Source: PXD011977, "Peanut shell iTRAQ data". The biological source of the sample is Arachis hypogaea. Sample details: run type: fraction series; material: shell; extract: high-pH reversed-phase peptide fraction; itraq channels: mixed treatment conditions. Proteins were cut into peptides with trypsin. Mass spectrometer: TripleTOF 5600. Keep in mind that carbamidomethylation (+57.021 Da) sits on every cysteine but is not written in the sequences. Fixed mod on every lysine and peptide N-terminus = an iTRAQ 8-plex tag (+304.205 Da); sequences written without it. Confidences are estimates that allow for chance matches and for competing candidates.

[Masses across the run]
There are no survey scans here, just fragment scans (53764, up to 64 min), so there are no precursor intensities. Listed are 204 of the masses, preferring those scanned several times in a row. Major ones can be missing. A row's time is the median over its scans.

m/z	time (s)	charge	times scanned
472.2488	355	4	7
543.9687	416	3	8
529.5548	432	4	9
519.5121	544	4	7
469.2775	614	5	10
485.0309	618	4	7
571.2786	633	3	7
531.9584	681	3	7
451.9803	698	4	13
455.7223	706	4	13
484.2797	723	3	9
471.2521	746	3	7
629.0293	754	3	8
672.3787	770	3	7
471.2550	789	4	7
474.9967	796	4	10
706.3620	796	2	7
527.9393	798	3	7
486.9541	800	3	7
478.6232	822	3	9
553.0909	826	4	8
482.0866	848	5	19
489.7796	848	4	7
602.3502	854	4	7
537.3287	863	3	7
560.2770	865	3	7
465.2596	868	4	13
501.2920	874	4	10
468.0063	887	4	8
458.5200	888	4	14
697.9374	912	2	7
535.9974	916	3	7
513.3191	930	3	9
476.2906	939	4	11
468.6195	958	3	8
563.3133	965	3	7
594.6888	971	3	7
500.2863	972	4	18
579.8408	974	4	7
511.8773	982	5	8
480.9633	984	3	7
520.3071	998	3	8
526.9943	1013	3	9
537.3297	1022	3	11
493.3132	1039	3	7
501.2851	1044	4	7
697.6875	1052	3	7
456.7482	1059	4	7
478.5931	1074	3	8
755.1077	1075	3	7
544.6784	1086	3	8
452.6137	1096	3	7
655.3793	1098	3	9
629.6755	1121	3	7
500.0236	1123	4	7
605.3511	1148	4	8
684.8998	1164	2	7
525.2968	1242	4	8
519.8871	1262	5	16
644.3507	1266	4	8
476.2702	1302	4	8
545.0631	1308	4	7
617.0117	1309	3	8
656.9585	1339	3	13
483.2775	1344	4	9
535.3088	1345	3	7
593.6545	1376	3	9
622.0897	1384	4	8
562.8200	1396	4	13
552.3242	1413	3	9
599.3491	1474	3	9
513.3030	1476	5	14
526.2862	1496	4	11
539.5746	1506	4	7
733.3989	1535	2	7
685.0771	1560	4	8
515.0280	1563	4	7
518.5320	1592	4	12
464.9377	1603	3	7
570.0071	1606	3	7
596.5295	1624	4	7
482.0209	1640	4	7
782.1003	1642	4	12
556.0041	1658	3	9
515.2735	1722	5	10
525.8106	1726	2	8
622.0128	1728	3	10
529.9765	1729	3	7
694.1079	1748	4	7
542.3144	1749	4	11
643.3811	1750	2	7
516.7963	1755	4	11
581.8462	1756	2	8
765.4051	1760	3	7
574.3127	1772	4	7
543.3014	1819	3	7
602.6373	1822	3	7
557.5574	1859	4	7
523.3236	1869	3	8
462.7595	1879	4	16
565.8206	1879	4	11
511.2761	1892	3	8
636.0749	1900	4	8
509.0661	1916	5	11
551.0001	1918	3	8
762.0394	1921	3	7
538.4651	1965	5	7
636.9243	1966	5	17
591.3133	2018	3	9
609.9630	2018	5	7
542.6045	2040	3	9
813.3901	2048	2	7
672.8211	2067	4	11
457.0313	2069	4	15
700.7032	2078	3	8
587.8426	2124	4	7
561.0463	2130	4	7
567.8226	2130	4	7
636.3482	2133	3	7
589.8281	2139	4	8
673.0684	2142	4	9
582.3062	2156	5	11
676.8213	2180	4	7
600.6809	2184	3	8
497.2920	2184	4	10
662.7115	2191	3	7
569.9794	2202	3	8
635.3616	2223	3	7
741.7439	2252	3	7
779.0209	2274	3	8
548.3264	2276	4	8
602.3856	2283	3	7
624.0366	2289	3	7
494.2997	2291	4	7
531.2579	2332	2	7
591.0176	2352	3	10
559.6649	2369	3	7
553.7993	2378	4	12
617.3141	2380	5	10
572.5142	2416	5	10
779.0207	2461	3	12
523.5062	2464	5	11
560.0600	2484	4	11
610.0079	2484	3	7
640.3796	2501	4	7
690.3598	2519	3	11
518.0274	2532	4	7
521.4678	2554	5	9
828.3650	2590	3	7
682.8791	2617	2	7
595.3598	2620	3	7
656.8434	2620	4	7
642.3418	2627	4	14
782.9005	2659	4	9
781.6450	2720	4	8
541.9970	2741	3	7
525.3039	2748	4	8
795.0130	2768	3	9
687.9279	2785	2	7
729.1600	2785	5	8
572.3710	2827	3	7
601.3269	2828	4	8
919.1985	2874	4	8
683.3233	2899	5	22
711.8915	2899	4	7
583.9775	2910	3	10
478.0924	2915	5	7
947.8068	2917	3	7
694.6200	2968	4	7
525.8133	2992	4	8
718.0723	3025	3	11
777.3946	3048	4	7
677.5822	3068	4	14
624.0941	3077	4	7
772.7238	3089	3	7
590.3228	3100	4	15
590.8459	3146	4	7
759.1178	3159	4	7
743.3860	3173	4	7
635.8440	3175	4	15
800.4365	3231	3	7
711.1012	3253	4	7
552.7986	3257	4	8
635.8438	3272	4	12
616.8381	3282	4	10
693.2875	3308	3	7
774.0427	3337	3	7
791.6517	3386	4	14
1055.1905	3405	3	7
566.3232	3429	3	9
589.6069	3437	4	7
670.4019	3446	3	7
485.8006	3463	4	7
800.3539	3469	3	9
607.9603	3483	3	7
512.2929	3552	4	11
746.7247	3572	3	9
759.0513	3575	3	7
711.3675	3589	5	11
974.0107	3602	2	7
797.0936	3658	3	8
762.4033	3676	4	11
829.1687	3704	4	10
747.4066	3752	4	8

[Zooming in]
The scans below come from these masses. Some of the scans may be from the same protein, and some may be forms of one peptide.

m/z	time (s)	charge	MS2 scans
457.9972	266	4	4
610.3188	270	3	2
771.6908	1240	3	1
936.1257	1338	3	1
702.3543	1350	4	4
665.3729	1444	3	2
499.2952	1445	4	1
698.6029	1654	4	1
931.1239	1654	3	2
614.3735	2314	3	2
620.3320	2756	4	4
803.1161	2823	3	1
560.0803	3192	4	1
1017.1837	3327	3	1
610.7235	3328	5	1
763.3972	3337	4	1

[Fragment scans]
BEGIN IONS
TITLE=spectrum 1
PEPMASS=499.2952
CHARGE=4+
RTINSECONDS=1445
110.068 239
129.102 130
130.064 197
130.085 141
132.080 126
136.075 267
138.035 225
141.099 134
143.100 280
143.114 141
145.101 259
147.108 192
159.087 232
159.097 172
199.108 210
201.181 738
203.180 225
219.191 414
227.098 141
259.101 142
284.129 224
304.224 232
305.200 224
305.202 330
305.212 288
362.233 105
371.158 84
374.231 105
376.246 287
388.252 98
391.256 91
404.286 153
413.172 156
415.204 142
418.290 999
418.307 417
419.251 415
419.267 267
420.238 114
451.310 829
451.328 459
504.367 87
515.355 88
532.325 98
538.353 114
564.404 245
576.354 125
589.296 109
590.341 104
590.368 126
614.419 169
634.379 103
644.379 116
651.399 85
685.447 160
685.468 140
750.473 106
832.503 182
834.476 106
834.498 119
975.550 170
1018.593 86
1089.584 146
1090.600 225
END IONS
Peptide call: LPVAM[Oxidation]VSPEGELK
Match confidence: 99%
Source protein: Probable 6-phosphogluconolactonase (Ahy_B04g073731, A0A444ZRH0)
Annotation: [(305.212, "tag ion"), (371.158, "SPEG internal"), (415.204, "PVAM[Oxidation] internal"), (418.290, "b1"), (451.310, "y1"), (515.355, "b2"), (564.404, "y2"), (614.419, "b3"), (685.447, "b4"), (750.473, "y4"), (832.503, "b5"), (1018.593, "b7")]

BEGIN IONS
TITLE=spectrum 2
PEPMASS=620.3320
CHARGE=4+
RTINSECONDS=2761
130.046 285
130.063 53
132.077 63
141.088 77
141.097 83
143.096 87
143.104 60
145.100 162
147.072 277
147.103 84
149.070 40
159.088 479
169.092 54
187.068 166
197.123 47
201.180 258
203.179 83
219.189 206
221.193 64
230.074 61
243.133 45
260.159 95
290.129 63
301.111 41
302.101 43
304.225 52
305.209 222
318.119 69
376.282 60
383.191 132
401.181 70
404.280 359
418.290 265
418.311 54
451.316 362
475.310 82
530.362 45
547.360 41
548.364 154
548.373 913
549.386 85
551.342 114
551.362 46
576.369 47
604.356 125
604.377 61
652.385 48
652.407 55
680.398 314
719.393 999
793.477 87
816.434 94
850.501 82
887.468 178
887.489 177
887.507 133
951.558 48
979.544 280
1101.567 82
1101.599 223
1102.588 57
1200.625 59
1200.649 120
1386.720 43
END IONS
Peptide call: IGEDPAVDVWMADNLPK
Match confidence: 99%
Source protein: Xaa-Pro aminopeptidase P (Ahy_B05g079414, A0A444Z9S5)
Annotation: [(301.111, "ADN internal"), (305.209, "tag ion"), (383.191, "DPAV internal"), (401.181, "DVW internal"), (418.290, "b1"), (451.316, "y1"), (475.310, "b2"), (530.362, "y2-H2O"), (548.373, "y2"), (576.369, "a3"), (604.356, "b3"), (719.393, "b4"), (816.434, "b5"), (887.468, "b6"), (1101.567, "b8"), (1200.649, "b9"), (1386.720, "b10")]

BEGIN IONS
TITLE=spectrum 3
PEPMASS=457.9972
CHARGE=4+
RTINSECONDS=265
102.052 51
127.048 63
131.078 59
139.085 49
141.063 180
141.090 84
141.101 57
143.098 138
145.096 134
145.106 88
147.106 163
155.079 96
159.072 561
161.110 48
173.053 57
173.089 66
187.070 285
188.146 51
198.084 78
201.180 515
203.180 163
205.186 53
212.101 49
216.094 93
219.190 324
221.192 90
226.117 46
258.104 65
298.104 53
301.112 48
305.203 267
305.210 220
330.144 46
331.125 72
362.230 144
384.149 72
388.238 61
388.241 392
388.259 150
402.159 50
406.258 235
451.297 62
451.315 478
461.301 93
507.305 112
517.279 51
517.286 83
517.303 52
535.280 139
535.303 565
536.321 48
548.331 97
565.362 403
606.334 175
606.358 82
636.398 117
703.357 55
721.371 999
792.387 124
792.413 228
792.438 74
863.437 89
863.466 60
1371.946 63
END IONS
Peptide call: TEADAATGGNANK selected as M+1
Match confidence: 95%
Also possible: TEADAATGGN[Deamidated]ANK (confidence 5%)
Deamidation and a 13C precursor both add about 1 Da.
Source protein: Uncharacterized protein (Ahy_B05g075272, A0A444Z0X7)
Annotation (best match): [(305.210, "tag ion"), (406.258, "b1"), (451.315, "y1"), (507.305, "a2"), (517.286, "b2-H2O"), (535.303, "b2"), (548.331, "y2-NH3"), (565.362, "y2"), (606.334, "b3"), (636.398, "y3"), (703.357, "b4-H2O"), (721.371, "b4"), (792.413, "b5"), (863.437, "b6")]

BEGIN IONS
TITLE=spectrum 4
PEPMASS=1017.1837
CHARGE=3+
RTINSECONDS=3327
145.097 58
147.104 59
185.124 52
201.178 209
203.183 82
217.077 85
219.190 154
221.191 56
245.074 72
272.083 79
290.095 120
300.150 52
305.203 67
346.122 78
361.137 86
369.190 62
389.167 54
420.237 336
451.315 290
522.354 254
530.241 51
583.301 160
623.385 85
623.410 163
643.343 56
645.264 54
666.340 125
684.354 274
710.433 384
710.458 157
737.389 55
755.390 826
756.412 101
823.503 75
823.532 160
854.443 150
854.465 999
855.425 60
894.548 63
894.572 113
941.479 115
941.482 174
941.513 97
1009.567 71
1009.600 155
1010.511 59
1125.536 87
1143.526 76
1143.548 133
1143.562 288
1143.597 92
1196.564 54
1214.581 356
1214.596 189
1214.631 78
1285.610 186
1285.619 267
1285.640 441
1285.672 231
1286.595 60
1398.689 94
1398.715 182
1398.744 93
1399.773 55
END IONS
Peptide call: DYTAVSSDAALLATDELDALSTAK
Match confidence: 99%
Source protein: Xaa-Pro aminopeptidase P (Ahy_B05g079414, A0A444Z9S5)
Annotation: [(346.122, "TDE internal"), (361.137, "SSDA internal"), (389.167, "VSSD internal"), (420.237, "b1"), (451.315, "y1"), (522.354, "y2"), (583.301, "b2"), (623.410, "y3"), (666.340, "b3-H2O"), (684.354, "b3"), (710.433, "y4"), (737.389, "b4-H2O"), (755.390, "b4"), (823.532, "y5"), (854.465, "b5"), (894.548, "y6"), (941.482, "b6"), (1009.567, "y7"), (1010.511, "b7-H2O"), (1125.536, "b8-H2O"), (1143.548, "b8"), (1196.564, "b9-H2O"), (1214.581, "b9"), (1285.619, "b10"), (1398.715, "b11")]

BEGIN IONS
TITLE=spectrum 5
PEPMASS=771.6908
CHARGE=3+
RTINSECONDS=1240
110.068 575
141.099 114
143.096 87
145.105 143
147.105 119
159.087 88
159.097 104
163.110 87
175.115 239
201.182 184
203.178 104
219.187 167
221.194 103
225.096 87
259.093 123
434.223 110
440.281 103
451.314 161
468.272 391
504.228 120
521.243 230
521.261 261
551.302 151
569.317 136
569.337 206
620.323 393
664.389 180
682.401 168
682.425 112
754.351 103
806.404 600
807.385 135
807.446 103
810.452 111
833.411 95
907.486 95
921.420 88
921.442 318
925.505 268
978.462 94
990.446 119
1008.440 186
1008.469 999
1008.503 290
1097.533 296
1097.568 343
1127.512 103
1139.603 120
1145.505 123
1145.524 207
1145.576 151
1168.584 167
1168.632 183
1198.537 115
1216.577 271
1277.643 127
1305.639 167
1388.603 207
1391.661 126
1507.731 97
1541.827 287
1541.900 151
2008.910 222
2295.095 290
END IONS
Peptide call: YTIQDGDAHSDWVSCVR
Match confidence: 99%
Source protein: Uncharacterized protein (Ahy_B05g075272, A0A444Z0X7)
Annotation: [(110.068, "Imm-H"), (225.096, "HS internal"), (434.223, "y3"), (440.281, "a1"), (468.272, "b1"), (504.228, "y4-NH3"), (521.243, "y4"), (569.317, "b2"), (620.323, "y5"), (664.389, "b3-H2O"), (682.401, "b3"), (754.351, "b11(2+)"), (806.404, "y6"), (810.452, "b4"), (907.486, "b5-H2O"), (921.420, "y7"), (925.505, "b5"), (990.446, "y8-H2O"), (1008.469, "y8"), (1097.533, "b7"), (1127.512, "y9-H2O"), (1145.524, "y9"), (1168.584, "b8"), (1198.537, "y10-H2O"), (1277.643, "a9"), (1305.639, "b9"), (1388.603, "y12")]

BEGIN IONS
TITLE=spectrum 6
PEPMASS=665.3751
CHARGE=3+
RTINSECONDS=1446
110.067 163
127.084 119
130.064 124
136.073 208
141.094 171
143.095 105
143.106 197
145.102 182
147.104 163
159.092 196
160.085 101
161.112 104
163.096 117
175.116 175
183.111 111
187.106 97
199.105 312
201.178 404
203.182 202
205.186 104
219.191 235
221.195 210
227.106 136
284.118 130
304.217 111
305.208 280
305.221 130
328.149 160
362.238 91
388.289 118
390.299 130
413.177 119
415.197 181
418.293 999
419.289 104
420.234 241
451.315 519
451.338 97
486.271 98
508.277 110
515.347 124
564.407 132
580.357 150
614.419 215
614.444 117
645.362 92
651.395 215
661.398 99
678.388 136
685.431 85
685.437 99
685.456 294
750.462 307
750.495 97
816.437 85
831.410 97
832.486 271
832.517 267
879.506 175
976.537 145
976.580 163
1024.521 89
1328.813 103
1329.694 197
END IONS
The same neutral mass as scan 1, in a different charge state and at about the same time. Shared peaks include that scan's b1, b2, b3, b4, b5, y1, y2 and y4.
Peptide call: LPVAM[Oxidation]VSPEGELK
Match confidence: 99%
Source protein: Probable 6-phosphogluconolactonase (Ahy_B04g073731, A0A444ZRH0)
Annotation: [(390.299, "a1"), (415.197, "PVAM[Oxidation] internal"), (418.293, "b1"), (451.315, "y1"), (515.347, "b2"), (564.407, "y2"), (614.419, "b3"), (685.456, "b4"), (750.462, "y4"), (832.486, "b5"), (879.506, "y5"), (976.580, "y6")]

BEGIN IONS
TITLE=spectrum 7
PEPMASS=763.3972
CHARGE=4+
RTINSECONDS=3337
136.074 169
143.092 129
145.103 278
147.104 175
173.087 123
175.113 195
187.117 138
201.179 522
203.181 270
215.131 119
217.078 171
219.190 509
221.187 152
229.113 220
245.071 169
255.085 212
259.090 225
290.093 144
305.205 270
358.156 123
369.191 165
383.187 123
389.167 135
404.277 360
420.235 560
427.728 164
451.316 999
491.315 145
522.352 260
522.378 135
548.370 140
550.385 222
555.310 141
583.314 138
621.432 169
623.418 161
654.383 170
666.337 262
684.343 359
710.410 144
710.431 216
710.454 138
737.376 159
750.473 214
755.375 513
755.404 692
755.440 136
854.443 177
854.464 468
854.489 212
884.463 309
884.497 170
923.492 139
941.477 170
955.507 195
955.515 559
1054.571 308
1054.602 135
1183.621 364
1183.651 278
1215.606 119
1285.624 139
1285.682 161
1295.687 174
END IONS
Peptide call: DYTAVSSDAALLATDELDALSTAK selected as M+1
Match confidence: 90%
Source protein: Xaa-Pro aminopeptidase P (Ahy_B05g079414, A0A444Z9S5)
Annotation: [(136.074, "Imm-Y"), (358.156, "DEL internal"), (389.167, "VSSD internal"), (420.235, "b1"), (451.316, "y1"), (522.352, "y2"), (555.310, "a2"), (583.314, "b2"), (666.337, "b3-H2O"), (684.343, "b3"), (710.431, "y4"), (737.376, "b4-H2O"), (755.375, "b4"), (854.464, "b5"), (923.492, "b6-H2O"), (941.477, "b6"), (1183.621, "y21(2+)"), (1285.624, "b10")]

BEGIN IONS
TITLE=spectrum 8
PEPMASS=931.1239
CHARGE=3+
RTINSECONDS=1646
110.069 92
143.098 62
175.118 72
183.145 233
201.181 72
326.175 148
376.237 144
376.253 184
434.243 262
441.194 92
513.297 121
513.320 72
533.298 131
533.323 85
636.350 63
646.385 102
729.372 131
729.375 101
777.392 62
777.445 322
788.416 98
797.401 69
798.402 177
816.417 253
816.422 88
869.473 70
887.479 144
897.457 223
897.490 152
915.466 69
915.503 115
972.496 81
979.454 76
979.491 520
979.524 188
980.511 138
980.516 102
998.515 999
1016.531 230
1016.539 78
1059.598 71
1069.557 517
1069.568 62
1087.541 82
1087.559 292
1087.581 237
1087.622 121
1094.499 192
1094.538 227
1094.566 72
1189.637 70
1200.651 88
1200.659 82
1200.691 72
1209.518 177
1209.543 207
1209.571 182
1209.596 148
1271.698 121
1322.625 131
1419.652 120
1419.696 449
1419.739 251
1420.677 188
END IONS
Peptide call: AHTDSVTAIATPIDN[Deamidated]SDMIVTASR
Match confidence: 99%
Source protein: Uncharacterized protein (Ahy_B05g075272, A0A444Z0X7)
Annotation: [(110.069, "Imm-H"), (175.118, "y1"), (376.253, "b1"), (434.243, "y4"), (533.298, "y5"), (636.350, "b10(2+)"), (646.385, "y6"), (729.375, "b4"), (788.416, "a5"), (798.402, "b5-H2O"), (816.417, "b5"), (897.457, "b6-H2O"), (915.466, "b6"), (979.491, "y9"), (998.515, "b7-H2O"), (1016.531, "b7"), (1069.557, "b8-H2O"), (1087.559, "b8"), (1094.499, "y10"), (1200.651, "b9"), (1209.543, "y11"), (1271.698, "b10"), (1322.625, "y12"), (1419.696, "y13")]

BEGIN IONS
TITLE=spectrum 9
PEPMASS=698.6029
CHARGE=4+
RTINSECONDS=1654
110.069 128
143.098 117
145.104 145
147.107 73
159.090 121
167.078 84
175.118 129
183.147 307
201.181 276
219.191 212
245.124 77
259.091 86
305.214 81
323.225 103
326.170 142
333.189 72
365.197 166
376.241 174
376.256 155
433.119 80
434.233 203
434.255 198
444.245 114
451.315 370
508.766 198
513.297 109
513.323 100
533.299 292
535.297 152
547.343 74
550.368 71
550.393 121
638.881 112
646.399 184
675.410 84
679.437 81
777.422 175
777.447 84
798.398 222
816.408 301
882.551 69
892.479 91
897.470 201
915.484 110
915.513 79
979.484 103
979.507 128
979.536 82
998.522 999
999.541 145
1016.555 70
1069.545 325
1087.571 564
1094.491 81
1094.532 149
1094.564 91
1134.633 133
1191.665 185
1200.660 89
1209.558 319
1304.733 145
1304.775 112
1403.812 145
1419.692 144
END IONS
The same neutral mass as scan 8, at another charge and at about the same time. Shared peaks include scan 8's b9, y1, y4, y5, y6, y9, y11 and y13.
Peptide call: AHTDSVTAIATPIDN[Deamidated]SDMIVTASR
Match confidence: 95%
Source protein: Uncharacterized protein (Ahy_B05g075272, A0A444Z0X7)
Annotation: [(110.069, "Imm-H"), (175.118, "y1"), (245.124, "y2-NH3"), (305.214, "tag ion"), (326.170, "PID internal"), (333.189, "y3"), (365.197, "b4(2+)"), (376.256, "b1"), (433.119, "DN[Deamidated]SD internal"), (434.233, "y4"), (508.766, "b7(2+)"), (533.299, "y5"), (646.399, "y6"), (777.422, "y7"), (798.398, "b5-H2O"), (816.408, "b5"), (897.470, "b6-H2O"), (915.484, "b6"), (979.484, "y9"), (979.507, "y19-H2O(2+)"), (998.522, "b7-H2O"), (1069.545, "b8-H2O"), (1087.571, "b8"), (1094.532, "y10"), (1200.660, "b9"), (1209.558, "y11"), (1419.692, "y13")]

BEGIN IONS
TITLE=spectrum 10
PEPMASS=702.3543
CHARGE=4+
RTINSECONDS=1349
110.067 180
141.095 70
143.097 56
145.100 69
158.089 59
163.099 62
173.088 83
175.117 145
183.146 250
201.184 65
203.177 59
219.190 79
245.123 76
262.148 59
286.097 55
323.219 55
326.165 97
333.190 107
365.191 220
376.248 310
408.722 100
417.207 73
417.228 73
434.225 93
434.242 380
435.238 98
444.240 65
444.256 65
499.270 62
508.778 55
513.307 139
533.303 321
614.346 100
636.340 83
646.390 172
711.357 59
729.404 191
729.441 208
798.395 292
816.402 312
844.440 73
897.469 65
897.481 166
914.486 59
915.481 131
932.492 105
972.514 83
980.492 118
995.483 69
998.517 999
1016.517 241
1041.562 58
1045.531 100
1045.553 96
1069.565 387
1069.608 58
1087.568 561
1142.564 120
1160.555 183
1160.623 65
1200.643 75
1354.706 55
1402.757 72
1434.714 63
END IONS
Compared with scan 9, this peptide measures about 15.01 Da heavier. Recurring here: that scan's b7(2+), b8, b9, y1, y3, y4, y5 and y6. Moved by the same mass: that scan's y13 to 1434.714.
Peptide call: AHTDSVTAIATPIDNSDM[Oxidation]IVTASR
Match confidence: 99%
Source protein: Uncharacterized protein (Ahy_B05g075272, A0A444Z0X7)
Annotation: [(158.089, "y1-NH3"), (175.117, "y1"), (245.123, "y2-NH3"), (262.148, "y2"), (333.190, "y3"), (365.191, "b4(2+)"), (376.248, "b1"), (417.207, "y4-NH3"), (434.242, "y4"), (508.778, "b7(2+)"), (513.307, "b2"), (533.303, "y5"), (614.346, "b3"), (636.340, "b10(2+)"), (646.390, "y6"), (798.395, "b5-H2O"), (816.402, "b5"), (897.469, "b6-H2O"), (915.481, "b6"), (995.483, "y9"), (998.517, "b7-H2O"), (1016.517, "b7"), (1045.531, "y10-CH4SO"), (1069.565, "b8-H2O"), (1087.568, "b8"), (1160.555, "y11-CH4SO"), (1200.643, "b9"), (1354.706, "b11-H2O"), (1434.714, "y13")]

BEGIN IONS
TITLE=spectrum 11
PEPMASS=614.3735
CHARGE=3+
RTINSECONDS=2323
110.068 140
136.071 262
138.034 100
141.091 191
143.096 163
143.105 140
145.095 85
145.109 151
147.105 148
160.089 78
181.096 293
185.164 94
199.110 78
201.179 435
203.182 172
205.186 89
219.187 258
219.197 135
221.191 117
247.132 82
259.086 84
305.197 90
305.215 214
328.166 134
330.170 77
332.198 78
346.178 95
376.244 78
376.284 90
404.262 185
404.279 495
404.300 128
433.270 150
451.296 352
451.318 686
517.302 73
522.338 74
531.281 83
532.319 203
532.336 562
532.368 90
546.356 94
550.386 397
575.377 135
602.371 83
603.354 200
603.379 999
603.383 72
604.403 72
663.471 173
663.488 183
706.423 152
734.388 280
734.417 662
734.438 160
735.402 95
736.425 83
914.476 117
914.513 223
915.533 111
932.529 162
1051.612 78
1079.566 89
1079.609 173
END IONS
Peptide call: VQAMPTFVLVK
Match confidence: 99%
Source protein: Thioredoxin domain-containing protein (Ahy_A03g010977, A0A445DP99)
Annotation: [(305.215, "tag ion"), (328.166, "PTF-H2O internal"), (346.178, "PTF internal"), (376.284, "a1"), (404.279, "b1"), (451.318, "y1"), (532.336, "b2"), (550.386, "y2"), (575.377, "a3"), (603.379, "b3"), (663.471, "y3"), (706.423, "a4"), (734.417, "b4"), (914.513, "b6-H2O"), (932.529, "b6"), (1079.566, "b7")]

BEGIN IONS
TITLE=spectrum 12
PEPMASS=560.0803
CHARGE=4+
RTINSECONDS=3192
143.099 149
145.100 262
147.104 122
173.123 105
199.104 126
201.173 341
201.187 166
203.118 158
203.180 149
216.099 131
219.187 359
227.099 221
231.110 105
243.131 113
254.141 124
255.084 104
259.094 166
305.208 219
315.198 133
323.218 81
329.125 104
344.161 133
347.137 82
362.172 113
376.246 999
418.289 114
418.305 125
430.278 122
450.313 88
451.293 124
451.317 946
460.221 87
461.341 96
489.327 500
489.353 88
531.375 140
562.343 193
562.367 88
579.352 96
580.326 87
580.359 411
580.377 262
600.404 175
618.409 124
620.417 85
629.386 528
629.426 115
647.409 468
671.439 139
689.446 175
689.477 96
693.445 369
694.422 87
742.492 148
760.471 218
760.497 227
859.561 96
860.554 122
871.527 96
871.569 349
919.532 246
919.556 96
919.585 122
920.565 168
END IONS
Peptide call: AIASIVMSQLPEIEK
Match confidence: 99%
Source protein: Lipid-binding serum glycoprotein C-terminal domain-containing protein (Ahy_A07g031239, A0A445C392)
Annotation: [(216.099, "SQ internal"), (243.131, "EI internal"), (329.125, "MSQ-H2O internal"), (347.137, "MSQ internal"), (376.246, "b1"), (451.317, "y1"), (460.221, "MSQL internal"), (461.341, "a2"), (489.327, "b2"), (562.343, "y2-H2O"), (580.359, "y2"), (629.386, "b4-H2O"), (647.409, "b4"), (693.445, "y3"), (760.497, "b5"), (859.561, "b6"), (919.532, "y5")]

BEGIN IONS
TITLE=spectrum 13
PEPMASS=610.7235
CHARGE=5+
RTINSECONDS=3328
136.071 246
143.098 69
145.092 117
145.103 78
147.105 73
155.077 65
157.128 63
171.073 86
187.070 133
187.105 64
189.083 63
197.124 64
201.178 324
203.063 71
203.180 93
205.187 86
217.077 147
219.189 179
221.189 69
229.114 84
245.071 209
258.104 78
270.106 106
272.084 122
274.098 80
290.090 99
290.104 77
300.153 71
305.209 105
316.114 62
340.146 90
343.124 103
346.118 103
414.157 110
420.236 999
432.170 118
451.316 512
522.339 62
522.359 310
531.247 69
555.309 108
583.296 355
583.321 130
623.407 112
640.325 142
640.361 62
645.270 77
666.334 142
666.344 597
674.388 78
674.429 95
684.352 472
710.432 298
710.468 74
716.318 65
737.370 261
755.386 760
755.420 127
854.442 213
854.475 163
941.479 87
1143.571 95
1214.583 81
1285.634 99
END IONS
The same neutral mass as scan 4, at another charge and at about the same time. The peaks in common include that scan's b4, b6, b9, b10, y1, y2, y3 and y4.
Peptide call: DYTAVSSDAALLATDELDALSTAK
Match confidence: 99%
Source protein: Xaa-Pro aminopeptidase P (Ahy_B05g079414, A0A444Z9S5)
Annotation: [(187.070, "DA internal"), (300.153, "LDA internal"), (305.209, "tag ion"), (420.236, "b1"), (451.316, "y1"), (522.359, "y2"), (555.309, "a2"), (583.296, "b2"), (623.407, "y3"), (666.344, "b3-H2O"), (684.352, "b3"), (710.432, "y4"), (737.370, "b4-H2O"), (755.386, "b4"), (854.442, "b5"), (941.479, "b6"), (1214.583, "b9"), (1285.634, "b10")]

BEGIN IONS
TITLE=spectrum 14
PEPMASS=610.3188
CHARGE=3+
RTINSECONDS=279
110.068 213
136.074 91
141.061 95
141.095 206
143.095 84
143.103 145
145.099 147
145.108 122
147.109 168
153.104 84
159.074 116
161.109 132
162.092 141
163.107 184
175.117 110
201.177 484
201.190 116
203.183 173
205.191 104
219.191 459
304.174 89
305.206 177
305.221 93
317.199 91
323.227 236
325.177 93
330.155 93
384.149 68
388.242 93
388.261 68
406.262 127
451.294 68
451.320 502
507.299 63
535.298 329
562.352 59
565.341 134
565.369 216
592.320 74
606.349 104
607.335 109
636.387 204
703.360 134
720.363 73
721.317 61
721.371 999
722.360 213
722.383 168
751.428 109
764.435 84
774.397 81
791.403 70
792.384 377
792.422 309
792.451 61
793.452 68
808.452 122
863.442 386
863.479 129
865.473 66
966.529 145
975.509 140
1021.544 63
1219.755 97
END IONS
Peptide call: TEADAATGGN[Deamidated]ANK
Match confidence: 85%
Also possible: TEADAATGGNAN[Deamidated]K (confidence 10%)
These differ only in where the modification sits.
Source protein: Uncharacterized protein (Ahy_B05g075272, A0A444Z0X7)
Annotation (best match): [(406.262, "b1"), (451.320, "y1"), (535.298, "b2"), (565.369, "y2"), (606.349, "b3"), (703.360, "b4-H2O"), (721.371, "b4"), (751.428, "y4"), (774.397, "b5-H2O"), (808.452, "y5"), (863.442, "b6"), (865.473, "y6"), (966.529, "y7")]

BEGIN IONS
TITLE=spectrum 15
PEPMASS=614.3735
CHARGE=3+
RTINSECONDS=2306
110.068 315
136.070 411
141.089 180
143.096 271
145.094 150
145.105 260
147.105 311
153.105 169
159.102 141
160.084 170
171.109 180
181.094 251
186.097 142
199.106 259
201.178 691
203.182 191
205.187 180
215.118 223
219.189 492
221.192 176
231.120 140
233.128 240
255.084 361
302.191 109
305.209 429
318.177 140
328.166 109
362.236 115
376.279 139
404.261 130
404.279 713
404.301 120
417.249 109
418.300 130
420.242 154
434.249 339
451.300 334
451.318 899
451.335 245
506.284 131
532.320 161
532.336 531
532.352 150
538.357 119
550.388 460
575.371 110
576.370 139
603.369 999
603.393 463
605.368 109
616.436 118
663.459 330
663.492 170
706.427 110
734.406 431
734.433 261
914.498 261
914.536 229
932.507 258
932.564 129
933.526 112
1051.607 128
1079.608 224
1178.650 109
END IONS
The same precursor as scan 11 and at about the same time. Shared peaks include that scan's b1, b2, b3, b4, y1, y2 and y3.
Peptide call: VQAMPTFVLVK
Match confidence: 99%
Source protein: Thioredoxin domain-containing protein (Ahy_A03g010977, A0A445DP99)
Annotation: [(305.209, "tag ion"), (376.279, "a1"), (404.279, "b1"), (451.318, "y1"), (532.336, "b2"), (550.388, "y2"), (575.371, "a3"), (603.369, "b3"), (663.459, "y3"), (734.406, "b4"), (914.498, "b6-H2O"), (932.507, "b6"), (1178.650, "b8")]

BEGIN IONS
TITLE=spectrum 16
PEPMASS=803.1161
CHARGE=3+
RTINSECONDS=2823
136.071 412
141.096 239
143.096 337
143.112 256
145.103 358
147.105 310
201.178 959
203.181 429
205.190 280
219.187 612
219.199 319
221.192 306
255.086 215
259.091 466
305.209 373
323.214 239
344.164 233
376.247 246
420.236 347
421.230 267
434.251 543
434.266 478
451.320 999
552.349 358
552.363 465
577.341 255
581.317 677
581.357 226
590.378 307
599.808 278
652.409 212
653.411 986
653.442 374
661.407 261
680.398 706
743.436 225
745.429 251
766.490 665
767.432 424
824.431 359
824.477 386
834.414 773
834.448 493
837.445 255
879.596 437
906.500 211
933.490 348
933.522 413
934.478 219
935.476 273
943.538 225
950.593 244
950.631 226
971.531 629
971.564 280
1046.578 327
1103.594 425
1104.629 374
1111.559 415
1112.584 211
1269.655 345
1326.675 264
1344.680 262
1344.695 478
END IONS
Peptide call: EFVSGFTGSAGLALITTK
Match confidence: 99%
Source protein: Xaa-Pro aminopeptidase P (Ahy_B05g079414, A0A444Z9S5)
Annotation: [(434.251, "b1"), (451.320, "y1"), (552.349, "y8-NH3(2+)"), (552.363, "y2"), (581.317, "b2"), (652.409, "a3"), (653.411, "y3"), (680.398, "b3"), (766.490, "y4"), (767.432, "b4"), (824.431, "b5"), (879.596, "y5"), (950.631, "y6"), (971.531, "b6"), (1111.559, "b8-H2O"), (1269.655, "b10-H2O"), (1326.675, "b11-H2O"), (1344.680, "b11")]

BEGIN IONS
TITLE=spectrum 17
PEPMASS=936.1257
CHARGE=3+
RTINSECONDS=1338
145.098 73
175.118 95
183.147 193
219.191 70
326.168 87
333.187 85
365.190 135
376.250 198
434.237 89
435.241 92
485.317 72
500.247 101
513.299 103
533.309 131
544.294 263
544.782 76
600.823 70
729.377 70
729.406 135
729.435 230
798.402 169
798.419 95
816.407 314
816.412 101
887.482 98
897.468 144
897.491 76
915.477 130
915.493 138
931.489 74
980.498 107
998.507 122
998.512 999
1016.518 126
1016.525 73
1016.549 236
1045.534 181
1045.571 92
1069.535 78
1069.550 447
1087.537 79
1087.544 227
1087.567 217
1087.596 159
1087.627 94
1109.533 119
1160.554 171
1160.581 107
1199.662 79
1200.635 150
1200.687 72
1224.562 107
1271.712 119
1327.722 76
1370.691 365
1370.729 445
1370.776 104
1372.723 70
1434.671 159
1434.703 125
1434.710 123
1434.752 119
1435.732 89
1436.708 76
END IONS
The same neutral mass as scan 10, in a different charge state and at about the same time. The peaks in common include scan 10's b7, b8, b9, y1, y3, y4, y5 and y13.
Peptide call: AHTDSVTAIATPIDNSDM[Oxidation]IVTASR
Match confidence: 99%
Source protein: Uncharacterized protein (Ahy_B05g075272, A0A444Z0X7)
Annotation: [(175.118, "y1"), (326.168, "PID internal"), (333.187, "y3"), (365.190, "b4(2+)"), (376.250, "b1"), (434.237, "y4"), (485.317, "a2"), (513.299, "b2"), (533.309, "y5"), (544.294, "b8(2+)"), (600.823, "b9(2+)"), (729.377, "b4"), (798.402, "b5-H2O"), (816.412, "b5"), (887.482, "a6"), (897.468, "b6-H2O"), (915.477, "b6"), (998.507, "b17-H2O(2+)"), (998.512, "b7-H2O"), (1016.525, "b7"), (1069.550, "b8-H2O"), (1087.567, "b8"), (1109.533, "y10"), (1160.554, "y11-CH4SO"), (1200.635, "b9"), (1224.562, "y11"), (1271.712, "b10"), (1370.691, "y13-CH4SO"), (1372.723, "b11"), (1434.703, "y13")]

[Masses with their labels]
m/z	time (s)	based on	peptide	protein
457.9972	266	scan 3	TEADAATGGNANK selected as M+1	Uncharacterized protein (A0A444Z0X7)
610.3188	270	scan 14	TEADAATGGN[Deamidated]ANK (site uncertain)	Uncharacterized protein (A0A444Z0X7)
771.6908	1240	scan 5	YTIQDGDAHSDWVSCVR	Uncharacterized protein (A0A444Z0X7)
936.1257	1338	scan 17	AHTDSVTAIATPIDNSDM[Oxidation]IVTASR	Uncharacterized protein (A0A444Z0X7)
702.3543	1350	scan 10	AHTDSVTAIATPIDNSDM[Oxidation]IVTASR	Uncharacterized protein (A0A444Z0X7)
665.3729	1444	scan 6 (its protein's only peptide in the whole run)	LPVAM[Oxidation]VSPEGELK	Probable 6-phosphogluconolactonase (A0A444ZRH0) (rests on one peptide)
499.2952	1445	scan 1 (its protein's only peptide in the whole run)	LPVAM[Oxidation]VSPEGELK	Probable 6-phosphogluconolactonase (A0A444ZRH0) (rests on one peptide)
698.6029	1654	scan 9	AHTDSVTAIATPIDN[Deamidated]SDMIVTASR	Uncharacterized protein (A0A444Z0X7)
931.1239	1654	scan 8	AHTDSVTAIATPIDN[Deamidated]SDMIVTASR	Uncharacterized protein (A0A444Z0X7)
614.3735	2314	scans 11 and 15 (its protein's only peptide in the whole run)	VQAMPTFVLVK	Thioredoxin domain-containing protein (A0A445DP99) (rests on one peptide)
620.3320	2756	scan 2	IGEDPAVDVWMADNLPK	Xaa-Pro aminopeptidase P (A0A444Z9S5)
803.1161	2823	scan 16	EFVSGFTGSAGLALITTK	Xaa-Pro aminopeptidase P (A0A444Z9S5)
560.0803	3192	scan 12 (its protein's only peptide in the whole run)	AIASIVMSQLPEIEK	Lipid-binding serum glycoprotein C-terminal domain-containing protein (A0A445C392) (rests on one peptide)
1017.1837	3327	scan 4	DYTAVSSDAALLATDELDALSTAK	Xaa-Pro aminopeptidase P (A0A444Z9S5)
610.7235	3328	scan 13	DYTAVSSDAALLATDELDALSTAK	Xaa-Pro aminopeptidase P (A0A444Z9S5)
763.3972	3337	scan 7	DYTAVSSDAALLATDELDALSTAK selected as M+1	Xaa-Pro aminopeptidase P (A0A444Z9S5)

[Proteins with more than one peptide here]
- Scans 2, 4, 7, 13 and 16: 3 peptides of Xaa-Pro aminopeptidase P (Ahy_B05g079414, A0A444Z9S5). These scans cover residues 43-60, 87-103 and 249-272 of its 679 residues.
- Scans 3, 5, 8, 9, 10, 14 and 17: 3 peptides of Uncharacterized protein (Ahy_B05g075272, A0A444Z0X7). These scans cover residues 13-36, 140-156 and 277-289 of its 775 residues.